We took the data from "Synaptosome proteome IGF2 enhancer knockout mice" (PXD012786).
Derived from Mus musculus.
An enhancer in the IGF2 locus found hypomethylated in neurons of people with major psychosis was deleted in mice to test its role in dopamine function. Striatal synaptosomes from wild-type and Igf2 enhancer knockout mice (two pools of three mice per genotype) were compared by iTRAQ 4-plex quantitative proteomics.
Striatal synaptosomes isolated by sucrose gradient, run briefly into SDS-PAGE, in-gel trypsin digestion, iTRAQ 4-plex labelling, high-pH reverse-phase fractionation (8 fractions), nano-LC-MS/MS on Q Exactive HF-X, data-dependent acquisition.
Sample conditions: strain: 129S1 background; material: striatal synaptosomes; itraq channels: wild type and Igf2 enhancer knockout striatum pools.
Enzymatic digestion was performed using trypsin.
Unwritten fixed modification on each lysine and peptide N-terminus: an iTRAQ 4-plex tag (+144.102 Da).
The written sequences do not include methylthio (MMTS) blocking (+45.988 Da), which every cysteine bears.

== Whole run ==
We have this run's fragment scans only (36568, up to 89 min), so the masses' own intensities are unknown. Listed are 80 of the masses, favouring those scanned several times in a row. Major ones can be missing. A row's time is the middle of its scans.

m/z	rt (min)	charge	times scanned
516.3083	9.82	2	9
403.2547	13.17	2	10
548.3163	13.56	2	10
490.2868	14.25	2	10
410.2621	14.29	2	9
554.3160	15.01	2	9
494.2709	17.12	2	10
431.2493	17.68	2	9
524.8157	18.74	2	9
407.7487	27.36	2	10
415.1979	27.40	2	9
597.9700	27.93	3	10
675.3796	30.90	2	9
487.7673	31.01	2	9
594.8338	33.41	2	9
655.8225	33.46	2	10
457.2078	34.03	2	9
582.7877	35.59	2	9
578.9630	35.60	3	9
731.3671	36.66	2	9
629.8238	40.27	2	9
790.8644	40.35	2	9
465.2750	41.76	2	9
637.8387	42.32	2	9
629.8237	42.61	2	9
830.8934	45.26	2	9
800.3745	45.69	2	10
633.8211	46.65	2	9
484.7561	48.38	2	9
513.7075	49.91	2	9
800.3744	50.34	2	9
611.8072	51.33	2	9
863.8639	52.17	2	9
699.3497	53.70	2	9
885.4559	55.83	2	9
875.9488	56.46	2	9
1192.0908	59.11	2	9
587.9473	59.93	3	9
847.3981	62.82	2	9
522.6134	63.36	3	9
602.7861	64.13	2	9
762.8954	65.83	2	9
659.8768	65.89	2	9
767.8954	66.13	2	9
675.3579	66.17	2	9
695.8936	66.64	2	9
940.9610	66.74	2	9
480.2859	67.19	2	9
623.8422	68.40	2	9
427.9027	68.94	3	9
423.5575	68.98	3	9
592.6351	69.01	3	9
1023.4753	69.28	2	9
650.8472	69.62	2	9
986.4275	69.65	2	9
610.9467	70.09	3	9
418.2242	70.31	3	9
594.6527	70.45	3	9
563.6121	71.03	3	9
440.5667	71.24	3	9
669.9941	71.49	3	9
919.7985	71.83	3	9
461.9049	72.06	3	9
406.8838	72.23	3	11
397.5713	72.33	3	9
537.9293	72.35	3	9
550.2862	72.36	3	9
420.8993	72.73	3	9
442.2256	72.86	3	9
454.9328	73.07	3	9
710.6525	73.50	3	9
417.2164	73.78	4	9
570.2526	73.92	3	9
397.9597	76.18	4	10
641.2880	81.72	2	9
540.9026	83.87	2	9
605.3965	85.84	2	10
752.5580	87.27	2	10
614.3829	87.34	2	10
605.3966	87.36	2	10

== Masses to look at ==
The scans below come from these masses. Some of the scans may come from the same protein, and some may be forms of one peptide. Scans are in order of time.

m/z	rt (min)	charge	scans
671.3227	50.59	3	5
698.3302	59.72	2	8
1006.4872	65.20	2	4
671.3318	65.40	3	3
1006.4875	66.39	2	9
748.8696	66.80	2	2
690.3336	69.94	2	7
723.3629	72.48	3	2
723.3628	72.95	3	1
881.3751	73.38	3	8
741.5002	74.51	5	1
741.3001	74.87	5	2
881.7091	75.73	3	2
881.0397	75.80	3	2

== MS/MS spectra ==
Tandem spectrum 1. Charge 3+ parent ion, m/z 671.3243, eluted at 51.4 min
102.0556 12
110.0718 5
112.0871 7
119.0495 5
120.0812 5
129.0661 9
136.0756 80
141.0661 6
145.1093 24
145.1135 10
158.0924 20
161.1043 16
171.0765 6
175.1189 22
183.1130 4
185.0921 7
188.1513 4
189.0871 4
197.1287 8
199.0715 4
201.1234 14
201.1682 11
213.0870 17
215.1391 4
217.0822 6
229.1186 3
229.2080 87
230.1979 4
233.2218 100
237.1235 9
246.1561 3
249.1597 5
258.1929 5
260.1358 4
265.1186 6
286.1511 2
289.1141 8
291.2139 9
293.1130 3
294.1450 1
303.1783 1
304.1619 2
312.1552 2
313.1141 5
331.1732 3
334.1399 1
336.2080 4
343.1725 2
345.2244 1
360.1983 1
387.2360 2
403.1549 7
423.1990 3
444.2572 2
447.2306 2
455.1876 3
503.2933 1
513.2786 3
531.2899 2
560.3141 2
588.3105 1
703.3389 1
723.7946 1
Assigned peaks: 136.08 [Imm-Y]; 145.11 [cleaved tag]; 175.12 [y1+]; 158.09 [y1-NH3+]; 102.06 [Imm-E]; 112.09 [Imm-R-NH3]; 258.19 [b1+]; 230.20 [a1+]; 513.28 [b4-H2O+]; 246.16 [y2+]; 286.15 [y3-NH3+]; 444.26 [b3+]; 387.24 [b2+]; 531.29 [b4+]; 343.17 [y4-NH3+]; 447.23 [y5+]; 560.31 [y6+]; 588.31 [b5+]; 703.34 [b6+]; 503.29 [a4+]; 360.20 [y4+]; 303.18 [y3+]
Leading candidate: IEGSGDQIDTYELSGGAR
Confidence: high, 90%
Source protein: Dynamin-1 (Dnm1, P39053)

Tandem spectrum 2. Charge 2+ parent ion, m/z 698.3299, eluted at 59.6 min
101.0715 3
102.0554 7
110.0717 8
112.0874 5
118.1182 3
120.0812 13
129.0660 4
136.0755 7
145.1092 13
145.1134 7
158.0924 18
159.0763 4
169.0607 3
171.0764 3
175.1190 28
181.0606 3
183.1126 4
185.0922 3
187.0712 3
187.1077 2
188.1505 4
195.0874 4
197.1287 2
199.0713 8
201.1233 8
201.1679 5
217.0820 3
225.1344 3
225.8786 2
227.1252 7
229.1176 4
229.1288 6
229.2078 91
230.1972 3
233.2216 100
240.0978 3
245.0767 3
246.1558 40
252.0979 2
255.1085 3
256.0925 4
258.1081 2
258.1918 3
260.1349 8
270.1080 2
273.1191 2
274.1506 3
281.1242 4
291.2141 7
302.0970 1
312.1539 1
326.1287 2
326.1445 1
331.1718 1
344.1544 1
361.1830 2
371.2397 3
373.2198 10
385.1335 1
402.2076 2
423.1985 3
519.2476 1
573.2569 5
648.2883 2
Assigned peaks: 246.16 [y2+]; 175.12 [y1+]; 158.09 [y1-NH3+]; 145.11 [cleaved tag]; 373.22 [b2+]; 260.13 [y5++]; 102.06 [Imm-E]; 229.13 [y2-NH3+]; 112.09 [Imm-R-NH3]; 258.19 [b1+]; 230.20 [a1+]; 648.29 [y6+]; 361.18 [y3+]; 519.25 [y5+]; 302.10 [internal DEG]; 344.15 [y3-NH3+]
Leading candidate: LDLM[+15.9949]DEGTDAR
Confidence: very high, 99%
Source protein: Dynamin-1 (Dnm1, P39053) (or a close relative)

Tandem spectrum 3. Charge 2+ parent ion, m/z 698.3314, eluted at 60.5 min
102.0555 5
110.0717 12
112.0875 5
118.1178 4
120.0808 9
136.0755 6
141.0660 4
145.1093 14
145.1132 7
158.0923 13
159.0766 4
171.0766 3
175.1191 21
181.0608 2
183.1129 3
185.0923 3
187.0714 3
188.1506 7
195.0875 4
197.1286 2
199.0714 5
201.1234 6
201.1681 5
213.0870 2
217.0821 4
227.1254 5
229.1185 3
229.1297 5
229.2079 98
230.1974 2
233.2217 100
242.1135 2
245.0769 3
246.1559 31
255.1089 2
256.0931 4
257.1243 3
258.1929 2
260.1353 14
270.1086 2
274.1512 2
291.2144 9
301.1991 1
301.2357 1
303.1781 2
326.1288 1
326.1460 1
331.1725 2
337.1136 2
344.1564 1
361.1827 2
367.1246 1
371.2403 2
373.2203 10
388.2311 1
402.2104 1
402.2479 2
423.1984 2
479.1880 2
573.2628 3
Same precursor as scan 2. Recurring here: that scan's b1+, b2+, y1+, y2+ and y3+.
Assigned peaks: 246.16 [y2+]; 175.12 [y1+]; 145.11 [cleaved tag]; 158.09 [y1-NH3+]; 373.22 [b2+]; 229.13 [y2-NH3+]; 102.06 [Imm-E]; 112.09 [Imm-R-NH3]; 230.20 [a1+]; 258.19 [b1+]; 361.18 [y3+]; 344.16 [y3-NH3+]
Leading candidate: LDLM[+15.9949]DEGTDAR
Confidence: very high, 99%
Source protein: Dynamin-1 (Dnm1, P39053) (or a close relative)

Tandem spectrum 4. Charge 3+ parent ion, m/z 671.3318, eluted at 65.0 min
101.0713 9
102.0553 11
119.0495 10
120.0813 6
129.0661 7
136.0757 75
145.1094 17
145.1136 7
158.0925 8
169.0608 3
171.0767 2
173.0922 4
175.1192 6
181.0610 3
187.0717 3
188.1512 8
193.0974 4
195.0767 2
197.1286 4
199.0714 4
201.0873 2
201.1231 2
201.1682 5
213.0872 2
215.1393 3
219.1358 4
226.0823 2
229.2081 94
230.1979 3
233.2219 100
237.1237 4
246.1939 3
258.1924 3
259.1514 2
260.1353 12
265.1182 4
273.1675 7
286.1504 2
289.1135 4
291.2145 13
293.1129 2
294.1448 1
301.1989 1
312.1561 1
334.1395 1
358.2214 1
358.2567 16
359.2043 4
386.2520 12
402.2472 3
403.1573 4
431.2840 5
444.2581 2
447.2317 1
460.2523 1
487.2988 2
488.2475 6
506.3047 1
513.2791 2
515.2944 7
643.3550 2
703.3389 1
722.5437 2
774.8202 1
Same precursor as scan 1, but 14 min later. Recurring here: scan 1's b1+, b3+, b6+, y1+ and y5+.
Assigned peaks: 136.08 [Imm-Y]; 145.11 [cleaved tag]; 102.06 [Imm-E]; 101.07 [Imm-Q]; 158.09 [y1-NH3+]; 175.12 [y1+]; 258.19 [b1+]; 230.20 [a1+]; 513.28 [b4-H2O+]; 286.15 [y3-NH3+]; 444.26 [b3+]; 703.34 [b6+]; 447.23 [y5+]
Leading candidate: IEGSGDQIDTYELSGGAR
Confidence: high, 90%
Source protein: Dynamin-1 (Dnm1, P39053)

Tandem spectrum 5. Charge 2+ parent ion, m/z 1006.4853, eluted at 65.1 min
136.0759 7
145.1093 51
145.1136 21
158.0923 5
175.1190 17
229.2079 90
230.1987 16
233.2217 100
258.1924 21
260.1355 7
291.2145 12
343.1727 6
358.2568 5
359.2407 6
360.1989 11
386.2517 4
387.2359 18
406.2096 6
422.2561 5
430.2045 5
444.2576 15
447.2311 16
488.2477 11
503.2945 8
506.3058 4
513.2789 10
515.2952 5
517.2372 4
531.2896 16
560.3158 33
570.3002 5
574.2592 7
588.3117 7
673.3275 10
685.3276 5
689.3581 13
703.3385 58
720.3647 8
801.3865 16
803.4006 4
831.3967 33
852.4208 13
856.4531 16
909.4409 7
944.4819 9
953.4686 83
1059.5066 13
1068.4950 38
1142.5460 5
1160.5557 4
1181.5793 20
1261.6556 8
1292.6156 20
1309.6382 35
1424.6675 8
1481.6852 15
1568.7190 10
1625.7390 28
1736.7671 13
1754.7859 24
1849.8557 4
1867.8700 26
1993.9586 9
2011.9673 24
Same neutral mass as scan 1, in a different charge state, but 14 min later. The peaks in common include that scan's b3+, b4+, b5+, b6+, y1+, y4+, y5+ and y6+.
Assigned peaks: 953.47 [y9+]; 703.34 [b6+]; 145.11 [cleaved tag]; 1068.50 [y10+]; 1309.64 [y12+]; 831.40 [b7+]; 560.32 [y6+]; 1625.74 [y16+]; 2011.97 [precursor+]; 1754.79 [y17+]; 258.19 [b1+]; 1292.62 [y12-NH3+]; 1181.58 [y11+]; 387.24 [b2+]; 175.12 [y1+]; 447.23 [y5+]; 230.20 [a1+]; 531.29 [b4+]; 444.26 [b3+]; 1481.69 [y14+]; 1736.77 [y17-H2O+]; 852.42 [y8+]; 689.36 [y7+]; 1059.51 [b9+]; 360.20 [y4+]; 513.28 [b4-H2O+]; 1568.72 [y15+]; 944.48 [b8+]; 1424.67 [y13+]; 503.29 [a4+]; 588.31 [b5+]; 136.08 [Imm-Y]; 359.24 [a2+]; 343.17 [y4-NH3+]; 430.20 [y5-NH3+]; 570.30 [b5-H2O+]; 158.09 [y1-NH3+]; 1142.55 [b10-H2O+]; 685.33 [b6-H2O+]; 803.40 [a7+]; 1160.56 [b10+]
Leading candidate: IEGSGDQIDTYELSGGAR
Confidence: very high, 99%
Source protein: Dynamin-1 (Dnm1, P39053)

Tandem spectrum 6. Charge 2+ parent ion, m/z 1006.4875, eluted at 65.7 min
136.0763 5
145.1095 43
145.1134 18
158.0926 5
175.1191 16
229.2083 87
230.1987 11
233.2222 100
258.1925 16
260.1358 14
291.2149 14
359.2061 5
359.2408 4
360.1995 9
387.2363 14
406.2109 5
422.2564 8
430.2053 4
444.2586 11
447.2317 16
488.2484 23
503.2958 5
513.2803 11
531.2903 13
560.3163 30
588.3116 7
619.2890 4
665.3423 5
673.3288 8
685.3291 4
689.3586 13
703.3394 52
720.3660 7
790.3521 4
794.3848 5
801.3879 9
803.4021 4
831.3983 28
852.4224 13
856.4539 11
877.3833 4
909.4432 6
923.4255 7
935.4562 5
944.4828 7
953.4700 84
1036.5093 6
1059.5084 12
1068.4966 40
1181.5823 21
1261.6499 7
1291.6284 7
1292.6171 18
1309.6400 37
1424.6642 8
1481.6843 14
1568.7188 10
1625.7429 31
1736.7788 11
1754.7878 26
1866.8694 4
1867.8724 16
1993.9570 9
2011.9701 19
The same precursor as scan 5. Recurring here: that scan's y10+, y11+, y12+, y13+, y14+, y15+, y16+ and y17+.
Assigned peaks: 953.47 [y9+]; 703.34 [b6+]; 145.11 [cleaved tag]; 1068.50 [y10+]; 1309.64 [y12+]; 1625.74 [y16+]; 560.32 [y6+]; 831.40 [b7+]; 1754.79 [y17+]; 1181.58 [y11+]; 2011.97 [precursor+]; 1292.62 [y12-NH3+]; 258.19 [b1+]; 447.23 [y5+]; 175.12 [y1+]; 1481.68 [y14+]; 387.24 [b2+]; 689.36 [y7+]; 531.29 [b4+]; 852.42 [y8+]; 1059.51 [b9+]; 444.26 [b3+]; 513.28 [b4-H2O+]; 1736.78 [y17-H2O+]; 230.20 [a1+]; 1568.72 [y15+]; 360.20 [y4+]; 1424.66 [y13+]; 944.48 [b8+]; 588.31 [b5+]; 1291.63 [y12-H2O+]; 503.30 [a4+]; 158.09 [y1-NH3+]; 136.08 [Imm-Y]; 935.46 [y9-H2O+]; 803.40 [a7+]; 359.24 [a2+]; 430.21 [y5-NH3+]; 685.33 [b6-H2O+]
Leading candidate: IEGSGDQIDTYELSGGAR
Confidence: very high, 99%
Source protein: Dynamin-1 (Dnm1, P39053)

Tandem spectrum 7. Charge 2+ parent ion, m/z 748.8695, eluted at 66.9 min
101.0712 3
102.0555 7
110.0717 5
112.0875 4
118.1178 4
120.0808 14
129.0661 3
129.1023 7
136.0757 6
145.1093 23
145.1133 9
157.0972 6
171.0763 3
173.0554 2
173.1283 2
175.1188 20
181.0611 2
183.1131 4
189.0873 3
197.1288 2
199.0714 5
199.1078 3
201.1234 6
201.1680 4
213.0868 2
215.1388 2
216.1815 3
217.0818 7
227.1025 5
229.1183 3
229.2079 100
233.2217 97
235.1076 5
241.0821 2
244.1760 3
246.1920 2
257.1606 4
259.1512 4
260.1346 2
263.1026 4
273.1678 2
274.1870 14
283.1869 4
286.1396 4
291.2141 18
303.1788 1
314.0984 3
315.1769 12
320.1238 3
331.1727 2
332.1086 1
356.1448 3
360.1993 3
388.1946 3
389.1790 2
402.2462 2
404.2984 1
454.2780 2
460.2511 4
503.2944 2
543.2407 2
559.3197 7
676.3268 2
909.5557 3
Assigned peaks: 145.11 [cleaved tag]; 175.12 [y1+]; 120.08 [Imm-F]; 274.19 [y2+]; 559.32 [y5+]; 102.06 [Imm-E]; 257.16 [y2-NH3+]; 460.25 [b3+]; 112.09 [Imm-R-NH3]; 216.18 [a1+]; 244.18 [b1+]; 676.33 [b5+]
Leading candidate: VTDTDFDGVEVR
Confidence: high, 90%
Source protein: Neutral cholesterol ester hydrolase 1 (Nceh1, Q8BLF1)

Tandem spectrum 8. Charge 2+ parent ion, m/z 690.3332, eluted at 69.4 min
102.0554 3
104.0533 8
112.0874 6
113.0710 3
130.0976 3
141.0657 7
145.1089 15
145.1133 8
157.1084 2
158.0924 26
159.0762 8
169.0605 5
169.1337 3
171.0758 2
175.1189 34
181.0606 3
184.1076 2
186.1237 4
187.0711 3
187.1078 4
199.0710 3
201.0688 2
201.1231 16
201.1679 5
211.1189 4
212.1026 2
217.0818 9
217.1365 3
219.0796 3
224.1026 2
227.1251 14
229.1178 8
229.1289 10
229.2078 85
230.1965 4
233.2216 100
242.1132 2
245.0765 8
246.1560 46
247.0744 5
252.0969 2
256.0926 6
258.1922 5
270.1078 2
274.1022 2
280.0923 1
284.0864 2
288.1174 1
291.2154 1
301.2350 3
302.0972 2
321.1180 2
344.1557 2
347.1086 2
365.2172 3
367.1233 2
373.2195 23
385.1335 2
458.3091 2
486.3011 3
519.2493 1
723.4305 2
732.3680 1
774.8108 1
Compared with scan 2, the neutral mass is about 15.99 Da lighter. Recurring here: scan 2's b1+, b2+, y1+, y2+ and y5+.
Assigned peaks: 246.16 [y2+]; 175.12 [y1+]; 158.09 [y1-NH3+]; 373.22 [b2+]; 145.11 [cleaved tag]; 229.13 [y2-NH3+]; 104.05 [Imm-M]; 112.09 [Imm-R-NH3]; 256.09 [internal GTD-H2O]; 258.19 [b1+]; 230.20 [a1+]; 102.06 [Imm-E]; 486.30 [b3+]; 270.11 [internal EGT-H2O]; 274.10 [internal GTD]; 302.10 [internal DEG]; 284.09 [internal DEG-H2O]; 344.16 [y3-NH3+]; 458.31 [a3+]; 157.11 [y1-H2O+]; 519.25 [y5+]; 732.37 [b5+]; 288.12 [internal EGT]
Leading candidate: LDLMDEGTDAR
Confidence: very high, 99%
Source protein: Dynamin-1 (Dnm1, P39053) (or a close relative)

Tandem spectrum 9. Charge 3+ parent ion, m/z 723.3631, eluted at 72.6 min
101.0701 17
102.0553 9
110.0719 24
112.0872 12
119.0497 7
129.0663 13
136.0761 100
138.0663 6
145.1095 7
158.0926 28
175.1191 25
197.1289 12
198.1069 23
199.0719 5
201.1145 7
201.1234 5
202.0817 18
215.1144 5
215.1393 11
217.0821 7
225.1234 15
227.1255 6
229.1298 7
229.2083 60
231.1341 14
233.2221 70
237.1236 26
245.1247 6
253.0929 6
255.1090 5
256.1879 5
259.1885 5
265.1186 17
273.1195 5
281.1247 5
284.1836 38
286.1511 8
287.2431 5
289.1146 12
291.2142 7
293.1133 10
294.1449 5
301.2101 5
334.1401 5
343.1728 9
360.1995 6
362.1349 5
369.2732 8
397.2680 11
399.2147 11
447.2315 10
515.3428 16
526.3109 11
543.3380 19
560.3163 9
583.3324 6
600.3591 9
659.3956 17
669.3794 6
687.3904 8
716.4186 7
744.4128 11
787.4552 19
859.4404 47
Relative to scan 4, this peptide measures about 156.09 Da heavier. Recurring here: that scan's y1+ and y5+. Shifted by that mass: that scan's b3+ to 600.36 (b4+ here), b6+ to 859.44 (b7+ here).
Assigned peaks: 136.08 [Imm-Y]; 859.44 [b7+]; 158.09 [y1-NH3+]; 175.12 [y1+]; 543.34 [b3+]; 202.08 [internal GSG]; 101.07 [Imm-Q]; 659.40 [a5+]; 515.34 [a3+]; 112.09 [Imm-R-NH3]; 526.31 [b3-NH3+]; 744.41 [b6+]; 397.27 [b2-NH3+]; 447.23 [y5+]; 600.36 [b4+]; 560.32 [y6+]; 102.06 [Imm-E]; 343.17 [y4-NH3+]; 687.39 [b5+]; 286.15 [y3-NH3+]; 145.11 [cleaved tag]; 229.13 [y2-NH3+]; 716.42 [a6+]; 669.38 [b5-H2O+]; 360.20 [y4+]; 583.33 [b4-NH3+]; 301.21 [b1+]; 273.12 [internal SGGA]; 215.11 [y5-H2O++]
Leading candidate: RIEGSGDQIDTYELSGGAR
Confidence: very high, 99%
Source protein: Dynamin-1 (Dnm1, P39053)

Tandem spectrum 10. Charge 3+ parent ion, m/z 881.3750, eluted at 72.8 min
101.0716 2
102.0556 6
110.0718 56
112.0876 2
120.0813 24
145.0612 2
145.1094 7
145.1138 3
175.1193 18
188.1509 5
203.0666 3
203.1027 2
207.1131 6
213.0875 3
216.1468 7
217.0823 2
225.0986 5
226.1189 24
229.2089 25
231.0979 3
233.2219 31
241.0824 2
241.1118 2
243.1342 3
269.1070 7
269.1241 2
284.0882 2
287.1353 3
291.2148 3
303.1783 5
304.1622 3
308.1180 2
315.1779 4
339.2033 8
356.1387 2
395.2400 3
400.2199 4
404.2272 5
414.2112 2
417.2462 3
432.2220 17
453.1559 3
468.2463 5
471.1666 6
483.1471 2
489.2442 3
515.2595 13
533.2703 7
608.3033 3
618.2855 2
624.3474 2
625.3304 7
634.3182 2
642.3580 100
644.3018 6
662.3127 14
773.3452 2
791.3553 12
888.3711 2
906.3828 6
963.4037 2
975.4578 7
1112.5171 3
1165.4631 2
Assigned peaks: 642.36 [y5+]; 110.07 [Imm-H]; 120.08 [Imm-F]; 226.12 [internal PQ]; 175.12 [y1+]; 432.22 [b3+]; 662.31 [b5+]; 515.26 [b4-H2O+]; 791.36 [b6+]; 339.20 [internal PQL]; 216.15 [b1+]; 533.27 [b4+]; 975.46 [y8+]; 625.33 [y5-NH3+]; 145.11 [cleaved tag]; 269.11 [internal MH]; 906.38 [b7+]; 471.17 [internal HSMD]; 102.06 [Imm-E]; 644.30 [b5-H2O+]; 225.10 [internal HS]; 404.23 [a3+]; 188.15 [a1+]; 468.25 [internal PQLE]; 303.18 [b2+]; 400.22 [y3-NH3+]; 213.09 [internal DP]; 231.10 [internal ET]; 417.25 [y3+]; 243.13 [internal LE]; 304.16 [y2+]; 203.07 [internal SD]; 1112.52 [y9+]; 287.14 [y2-NH3+]; 217.08 [internal SE]; 634.32 [a5+]; 773.35 [b6-H2O+]; 356.14 [internal MHS]; 112.09 [Imm-R-NH3]; 101.07 [Imm-Q]; 963.40 [b8+]; 203.10 [internal ET-CO]; 414.21 [b3-H2O+]; 145.06 [internal GS]; 1165.46 [b10+]; 241.11 [internal MH-CO]; 888.37 [b7-H2O+]; 624.35 [y5-H2O+]
Leading candidate: ASETEEN[+0.9840]GSDSFMHSMDPQLER
Confidence: very high, 99%
Source protein: Dynamin-1 (Dnm1, P39053)

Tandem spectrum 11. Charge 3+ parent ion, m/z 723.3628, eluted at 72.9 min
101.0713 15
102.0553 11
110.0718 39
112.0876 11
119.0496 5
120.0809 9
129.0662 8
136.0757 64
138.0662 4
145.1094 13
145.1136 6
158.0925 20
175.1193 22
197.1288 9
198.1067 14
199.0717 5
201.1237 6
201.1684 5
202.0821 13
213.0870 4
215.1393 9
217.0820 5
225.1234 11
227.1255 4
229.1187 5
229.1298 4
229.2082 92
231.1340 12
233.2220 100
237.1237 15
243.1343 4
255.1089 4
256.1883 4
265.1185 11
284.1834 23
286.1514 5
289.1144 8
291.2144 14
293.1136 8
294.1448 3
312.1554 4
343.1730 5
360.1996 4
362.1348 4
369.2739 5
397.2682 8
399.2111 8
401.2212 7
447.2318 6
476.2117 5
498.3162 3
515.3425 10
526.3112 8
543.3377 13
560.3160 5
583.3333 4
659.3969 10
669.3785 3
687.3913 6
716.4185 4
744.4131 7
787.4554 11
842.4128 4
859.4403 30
Same precursor as scan 9 and at about the same time. Recurring here: that scan's b3+, b5+, b6+, b7+, y1+, y4+, y5+ and y6+.
Assigned peaks: 136.08 [Imm-Y]; 859.44 [b7+]; 175.12 [y1+]; 158.09 [y1-NH3+]; 101.07 [Imm-Q]; 145.11 [cleaved tag]; 543.34 [b3+]; 202.08 [internal GSG]; 102.06 [Imm-E]; 112.09 [Imm-R-NH3]; 659.40 [a5+]; 515.34 [a3+]; 526.31 [b3-NH3+]; 397.27 [b2-NH3+]; 744.41 [b6+]; 447.23 [y5+]; 687.39 [b5+]; 343.17 [y4-NH3+]; 286.15 [y3-NH3+]; 560.32 [y6+]; 229.13 [y2-NH3+]; 360.20 [y4+]; 842.41 [b7-NH3+]; 583.33 [b4-NH3+]; 716.42 [a6+]; 669.38 [b5-H2O+]
Leading candidate: RIEGSGDQIDTYELSGGAR
Confidence: high, 90%
Source protein: Dynamin-1 (Dnm1, P39053)

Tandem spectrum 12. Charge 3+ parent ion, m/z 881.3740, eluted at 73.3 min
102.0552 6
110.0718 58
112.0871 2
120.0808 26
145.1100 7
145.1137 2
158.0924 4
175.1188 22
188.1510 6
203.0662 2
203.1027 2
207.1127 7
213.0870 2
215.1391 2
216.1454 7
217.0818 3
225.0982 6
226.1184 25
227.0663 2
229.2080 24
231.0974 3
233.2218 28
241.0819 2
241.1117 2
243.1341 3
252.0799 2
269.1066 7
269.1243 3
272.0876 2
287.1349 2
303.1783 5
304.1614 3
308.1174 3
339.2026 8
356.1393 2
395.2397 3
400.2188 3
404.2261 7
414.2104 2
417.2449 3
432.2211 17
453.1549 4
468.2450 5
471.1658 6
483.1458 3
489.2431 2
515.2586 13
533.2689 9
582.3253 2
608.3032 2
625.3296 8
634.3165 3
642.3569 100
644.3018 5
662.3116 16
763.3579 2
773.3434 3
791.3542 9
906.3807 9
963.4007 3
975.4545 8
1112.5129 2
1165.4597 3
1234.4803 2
The same precursor as scan 10. Shared peaks include scan 10's b8+, b10+, y1+, y2+, y3+, y5+, y8+ and y9+.
Assigned peaks: 642.36 [y5+]; 110.07 [Imm-H]; 120.08 [Imm-F]; 226.12 [internal PQ]; 175.12 [y1+]; 432.22 [b3+]; 662.31 [b5+]; 515.26 [b4-H2O+]; 791.35 [b6+]; 533.27 [b4+]; 906.38 [b7+]; 339.20 [internal PQL]; 625.33 [y5-NH3+]; 975.45 [y8+]; 216.15 [b1+]; 145.11 [cleaved tag]; 269.11 [internal MH]; 404.23 [a3+]; 225.10 [internal HS]; 188.15 [a1+]; 471.17 [internal HSMD]; 102.06 [Imm-E]; 644.30 [b5-H2O+]; 303.18 [b2+]; 468.25 [internal PQLE]; 158.09 [y1-NH3+]; 400.22 [y3-NH3+]; 231.10 [internal ET]; 1165.46 [b10+]; 963.40 [b8+]; 773.34 [b6-H2O+]; 417.24 [y3+]; 634.32 [a5+]; 243.13 [internal LE]; 217.08 [internal SE]; 304.16 [y2+]; 203.07 [internal SD]; 763.36 [a6+]; 213.09 [internal DP]; 287.13 [y2-NH3+]; 356.14 [internal MHS]; 241.11 [internal MH-CO]; 1112.51 [y9+]; 414.21 [b3-H2O+]; 112.09 [Imm-R-NH3]; 215.14 [internal LE-CO]; 203.10 [internal ET-CO]
Leading candidate: ASETEEN[+0.9840]GSDSFMHSMDPQLER
Confidence: very high, 99%
Source protein: Dynamin-1 (Dnm1, P39053)

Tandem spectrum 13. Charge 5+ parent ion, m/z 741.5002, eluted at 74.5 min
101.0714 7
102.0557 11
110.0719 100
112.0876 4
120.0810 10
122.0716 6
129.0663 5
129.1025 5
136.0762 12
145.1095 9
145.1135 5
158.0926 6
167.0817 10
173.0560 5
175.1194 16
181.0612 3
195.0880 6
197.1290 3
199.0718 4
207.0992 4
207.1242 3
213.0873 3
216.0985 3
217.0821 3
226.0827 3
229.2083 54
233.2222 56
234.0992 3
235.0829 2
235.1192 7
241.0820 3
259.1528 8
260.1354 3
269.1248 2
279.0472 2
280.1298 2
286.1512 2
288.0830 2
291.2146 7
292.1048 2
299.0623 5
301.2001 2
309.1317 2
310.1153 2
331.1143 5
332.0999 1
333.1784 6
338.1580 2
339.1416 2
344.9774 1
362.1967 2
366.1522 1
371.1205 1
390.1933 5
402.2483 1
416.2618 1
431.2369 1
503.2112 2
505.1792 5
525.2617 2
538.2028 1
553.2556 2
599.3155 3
Assigned peaks: none made
Leading candidate: no confident match

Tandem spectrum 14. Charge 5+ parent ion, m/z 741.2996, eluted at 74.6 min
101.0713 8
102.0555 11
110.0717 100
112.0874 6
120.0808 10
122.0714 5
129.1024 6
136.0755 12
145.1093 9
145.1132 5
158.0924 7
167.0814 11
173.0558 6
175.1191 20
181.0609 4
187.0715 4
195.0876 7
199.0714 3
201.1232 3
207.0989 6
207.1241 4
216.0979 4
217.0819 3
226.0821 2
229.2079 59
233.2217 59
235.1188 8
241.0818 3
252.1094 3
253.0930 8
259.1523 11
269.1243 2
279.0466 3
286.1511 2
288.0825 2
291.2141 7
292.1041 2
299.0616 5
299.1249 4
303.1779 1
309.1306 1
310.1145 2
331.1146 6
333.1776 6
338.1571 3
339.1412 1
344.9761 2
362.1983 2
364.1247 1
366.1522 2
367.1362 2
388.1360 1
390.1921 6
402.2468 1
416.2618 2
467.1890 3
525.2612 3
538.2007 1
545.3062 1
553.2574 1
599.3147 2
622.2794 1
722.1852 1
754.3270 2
Assigned peaks: 110.07 [Imm-H]; 175.12 [y1+]; 136.08 [Imm-Y]; 102.06 [Imm-E]; 259.15 [b1+]; 145.11 [cleaved tag]; 101.07 [Imm-Q]; 158.09 [y1-NH3+]; 390.19 [b2+]; 112.09 [Imm-R-NH3]; 252.11 [internal GGH]; 525.26 [a3+]; 362.20 [a2+]; 286.15 [y2-NH3+]; 367.14 [internal HDGG]; 310.11 [internal HDG]; 754.33 [b6+]; 416.26 [y3+]; 553.26 [b3+]; 622.28 [b4-H2O+]; 303.18 [y2+]; 309.13 [internal GGHG]; 545.31 [y4+]
Leading candidate: NMYSGGENVQMNGDTPHDGGHGGGGHGDCEELQR
Confidence: low, 60%
Source protein: Electrogenic sodium bicarbonate cotransporter 1 (Slc4a4, O88343), if the peptide is right

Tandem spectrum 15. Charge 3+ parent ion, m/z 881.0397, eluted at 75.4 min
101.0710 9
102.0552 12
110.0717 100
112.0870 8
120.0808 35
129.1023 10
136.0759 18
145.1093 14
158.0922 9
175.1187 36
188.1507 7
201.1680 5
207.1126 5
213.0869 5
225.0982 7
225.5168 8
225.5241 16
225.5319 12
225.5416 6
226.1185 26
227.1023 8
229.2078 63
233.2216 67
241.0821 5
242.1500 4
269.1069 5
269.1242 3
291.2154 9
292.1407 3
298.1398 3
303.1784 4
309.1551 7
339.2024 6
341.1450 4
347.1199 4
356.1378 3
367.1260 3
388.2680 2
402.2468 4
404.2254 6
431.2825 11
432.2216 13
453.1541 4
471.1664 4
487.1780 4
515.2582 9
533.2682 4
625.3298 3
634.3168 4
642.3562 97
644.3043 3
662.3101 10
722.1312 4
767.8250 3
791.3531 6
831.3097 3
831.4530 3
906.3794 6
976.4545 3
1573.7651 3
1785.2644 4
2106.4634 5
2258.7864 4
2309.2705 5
Against scan 12, the neutral mass is about 1.00 Da lighter. Recurring here: that scan's b2+, b3+, b4+, b5+, b6+, y1+ and y5+.
Assigned peaks: 110.07 [Imm-H]; 642.36 [y5+]; 175.12 [y1+]; 120.08 [Imm-F]; 226.12 [internal PQ]; 145.11 [cleaved tag]; 432.22 [b3+]; 102.06 [Imm-E]; 662.31 [b5+]; 515.26 [b4-H2O+]; 158.09 [y1-NH3+]; 101.07 [Imm-Q]; 112.09 [Imm-R-NH3]; 225.10 [internal HS]; 188.15 [a1+]; 791.35 [b6+]; 339.20 [internal PQL]; 404.23 [a3+]; 213.09 [internal DP]; 269.11 [internal MH]; 242.15 [internal QL]; 471.17 [internal HSMD]; 487.18 [internal MHSM]; 634.32 [a5+]; 341.15 [internal DPQ]; 533.27 [b4+]; 347.12 [internal GSDS]; 303.18 [b2+]; 356.14 [internal MHS]; 625.33 [y5-NH3+]; 644.30 [b5-H2O+]
Leading candidate: ASETEENGSDSFMHSMDPQLER
Confidence: high, 85%
Source protein: Dynamin-1 (Dnm1, P39053)

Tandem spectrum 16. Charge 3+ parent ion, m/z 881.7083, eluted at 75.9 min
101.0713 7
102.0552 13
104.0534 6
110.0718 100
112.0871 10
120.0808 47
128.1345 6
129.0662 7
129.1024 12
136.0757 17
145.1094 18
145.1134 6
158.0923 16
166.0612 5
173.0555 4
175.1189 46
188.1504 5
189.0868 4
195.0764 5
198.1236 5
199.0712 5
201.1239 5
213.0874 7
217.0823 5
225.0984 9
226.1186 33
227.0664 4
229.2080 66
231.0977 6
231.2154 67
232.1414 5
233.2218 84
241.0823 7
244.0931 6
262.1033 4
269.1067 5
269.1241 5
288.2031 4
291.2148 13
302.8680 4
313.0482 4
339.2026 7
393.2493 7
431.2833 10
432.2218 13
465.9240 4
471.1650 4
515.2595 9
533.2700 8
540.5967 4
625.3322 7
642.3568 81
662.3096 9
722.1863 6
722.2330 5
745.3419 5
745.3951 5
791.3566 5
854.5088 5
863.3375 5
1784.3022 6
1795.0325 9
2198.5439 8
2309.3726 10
Assigned peaks: 110.07 [Imm-H]; 642.36 [y5+]; 120.08 [Imm-F]; 175.12 [y1+]; 145.11 [cleaved tag]; 158.09 [y1-NH3+]; 432.22 [b3+]; 102.06 [Imm-E]; 112.09 [Imm-R-NH3]; 515.26 [b4-H2O+]; 662.31 [b5+]; 533.27 [b4+]; 339.20 [internal PQL]; 101.07 [Imm-Q]; 625.33 [y5-NH3+]; 104.05 [Imm-M]; 188.15 [a1+]; 791.36 [b6+]; 471.17 [internal HSMD]
Leading candidate: ASETEEN[+0.9840]GSDSFMHSMDPQLER as its M+1 isotope
Confidence: moderate, 70%
Source protein: Dynamin-1 (Dnm1, P39053), if the peptide is right

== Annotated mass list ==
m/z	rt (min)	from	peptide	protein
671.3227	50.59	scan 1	IEGSGDQIDTYELSGGAR	Dnm1
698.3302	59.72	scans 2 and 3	LDLM[+15.9949]DEGTDAR	Dnm1 (or a close relative)
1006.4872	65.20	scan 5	IEGSGDQIDTYELSGGAR	Dnm1
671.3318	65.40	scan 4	IEGSGDQIDTYELSGGAR	Dnm1
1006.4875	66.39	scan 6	IEGSGDQIDTYELSGGAR	Dnm1
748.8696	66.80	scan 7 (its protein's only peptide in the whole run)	VTDTDFDGVEVR	Nceh1 (rests on one peptide)
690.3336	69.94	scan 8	LDLMDEGTDAR	Dnm1 (or a close relative)
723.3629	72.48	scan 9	RIEGSGDQIDTYELSGGAR	Dnm1
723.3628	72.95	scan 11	RIEGSGDQIDTYELSGGAR	Dnm1
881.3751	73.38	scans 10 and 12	ASETEEN[+0.9840]GSDSFMHSMDPQLER	Dnm1
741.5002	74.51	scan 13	not assigned	-
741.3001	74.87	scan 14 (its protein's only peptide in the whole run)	NMYSGGENVQMNGDTPHDGGHGGGGHGDCEELQR (uncertain)	Slc4a4, if the peptide is right (rests on one peptide)
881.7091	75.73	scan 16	ASETEEN[+0.9840]GSDSFMHSMDPQLER as its M+1 isotope (uncertain)	Dnm1, if the peptide is right
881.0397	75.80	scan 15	ASETEENGSDSFMHSMDPQLER	Dnm1

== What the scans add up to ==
- Scans 1, 2, 3, 4, 5, 6, 8, 9, 10, 11, 12 and 15: 4 peptides of Dynamin-1 (Dnm1, P39053). These scans cover residues 207-217, 343-361 and 636-657 of its 867 residues. 1 of the peptides could also come from a close relative. Scan 16 may belong here too.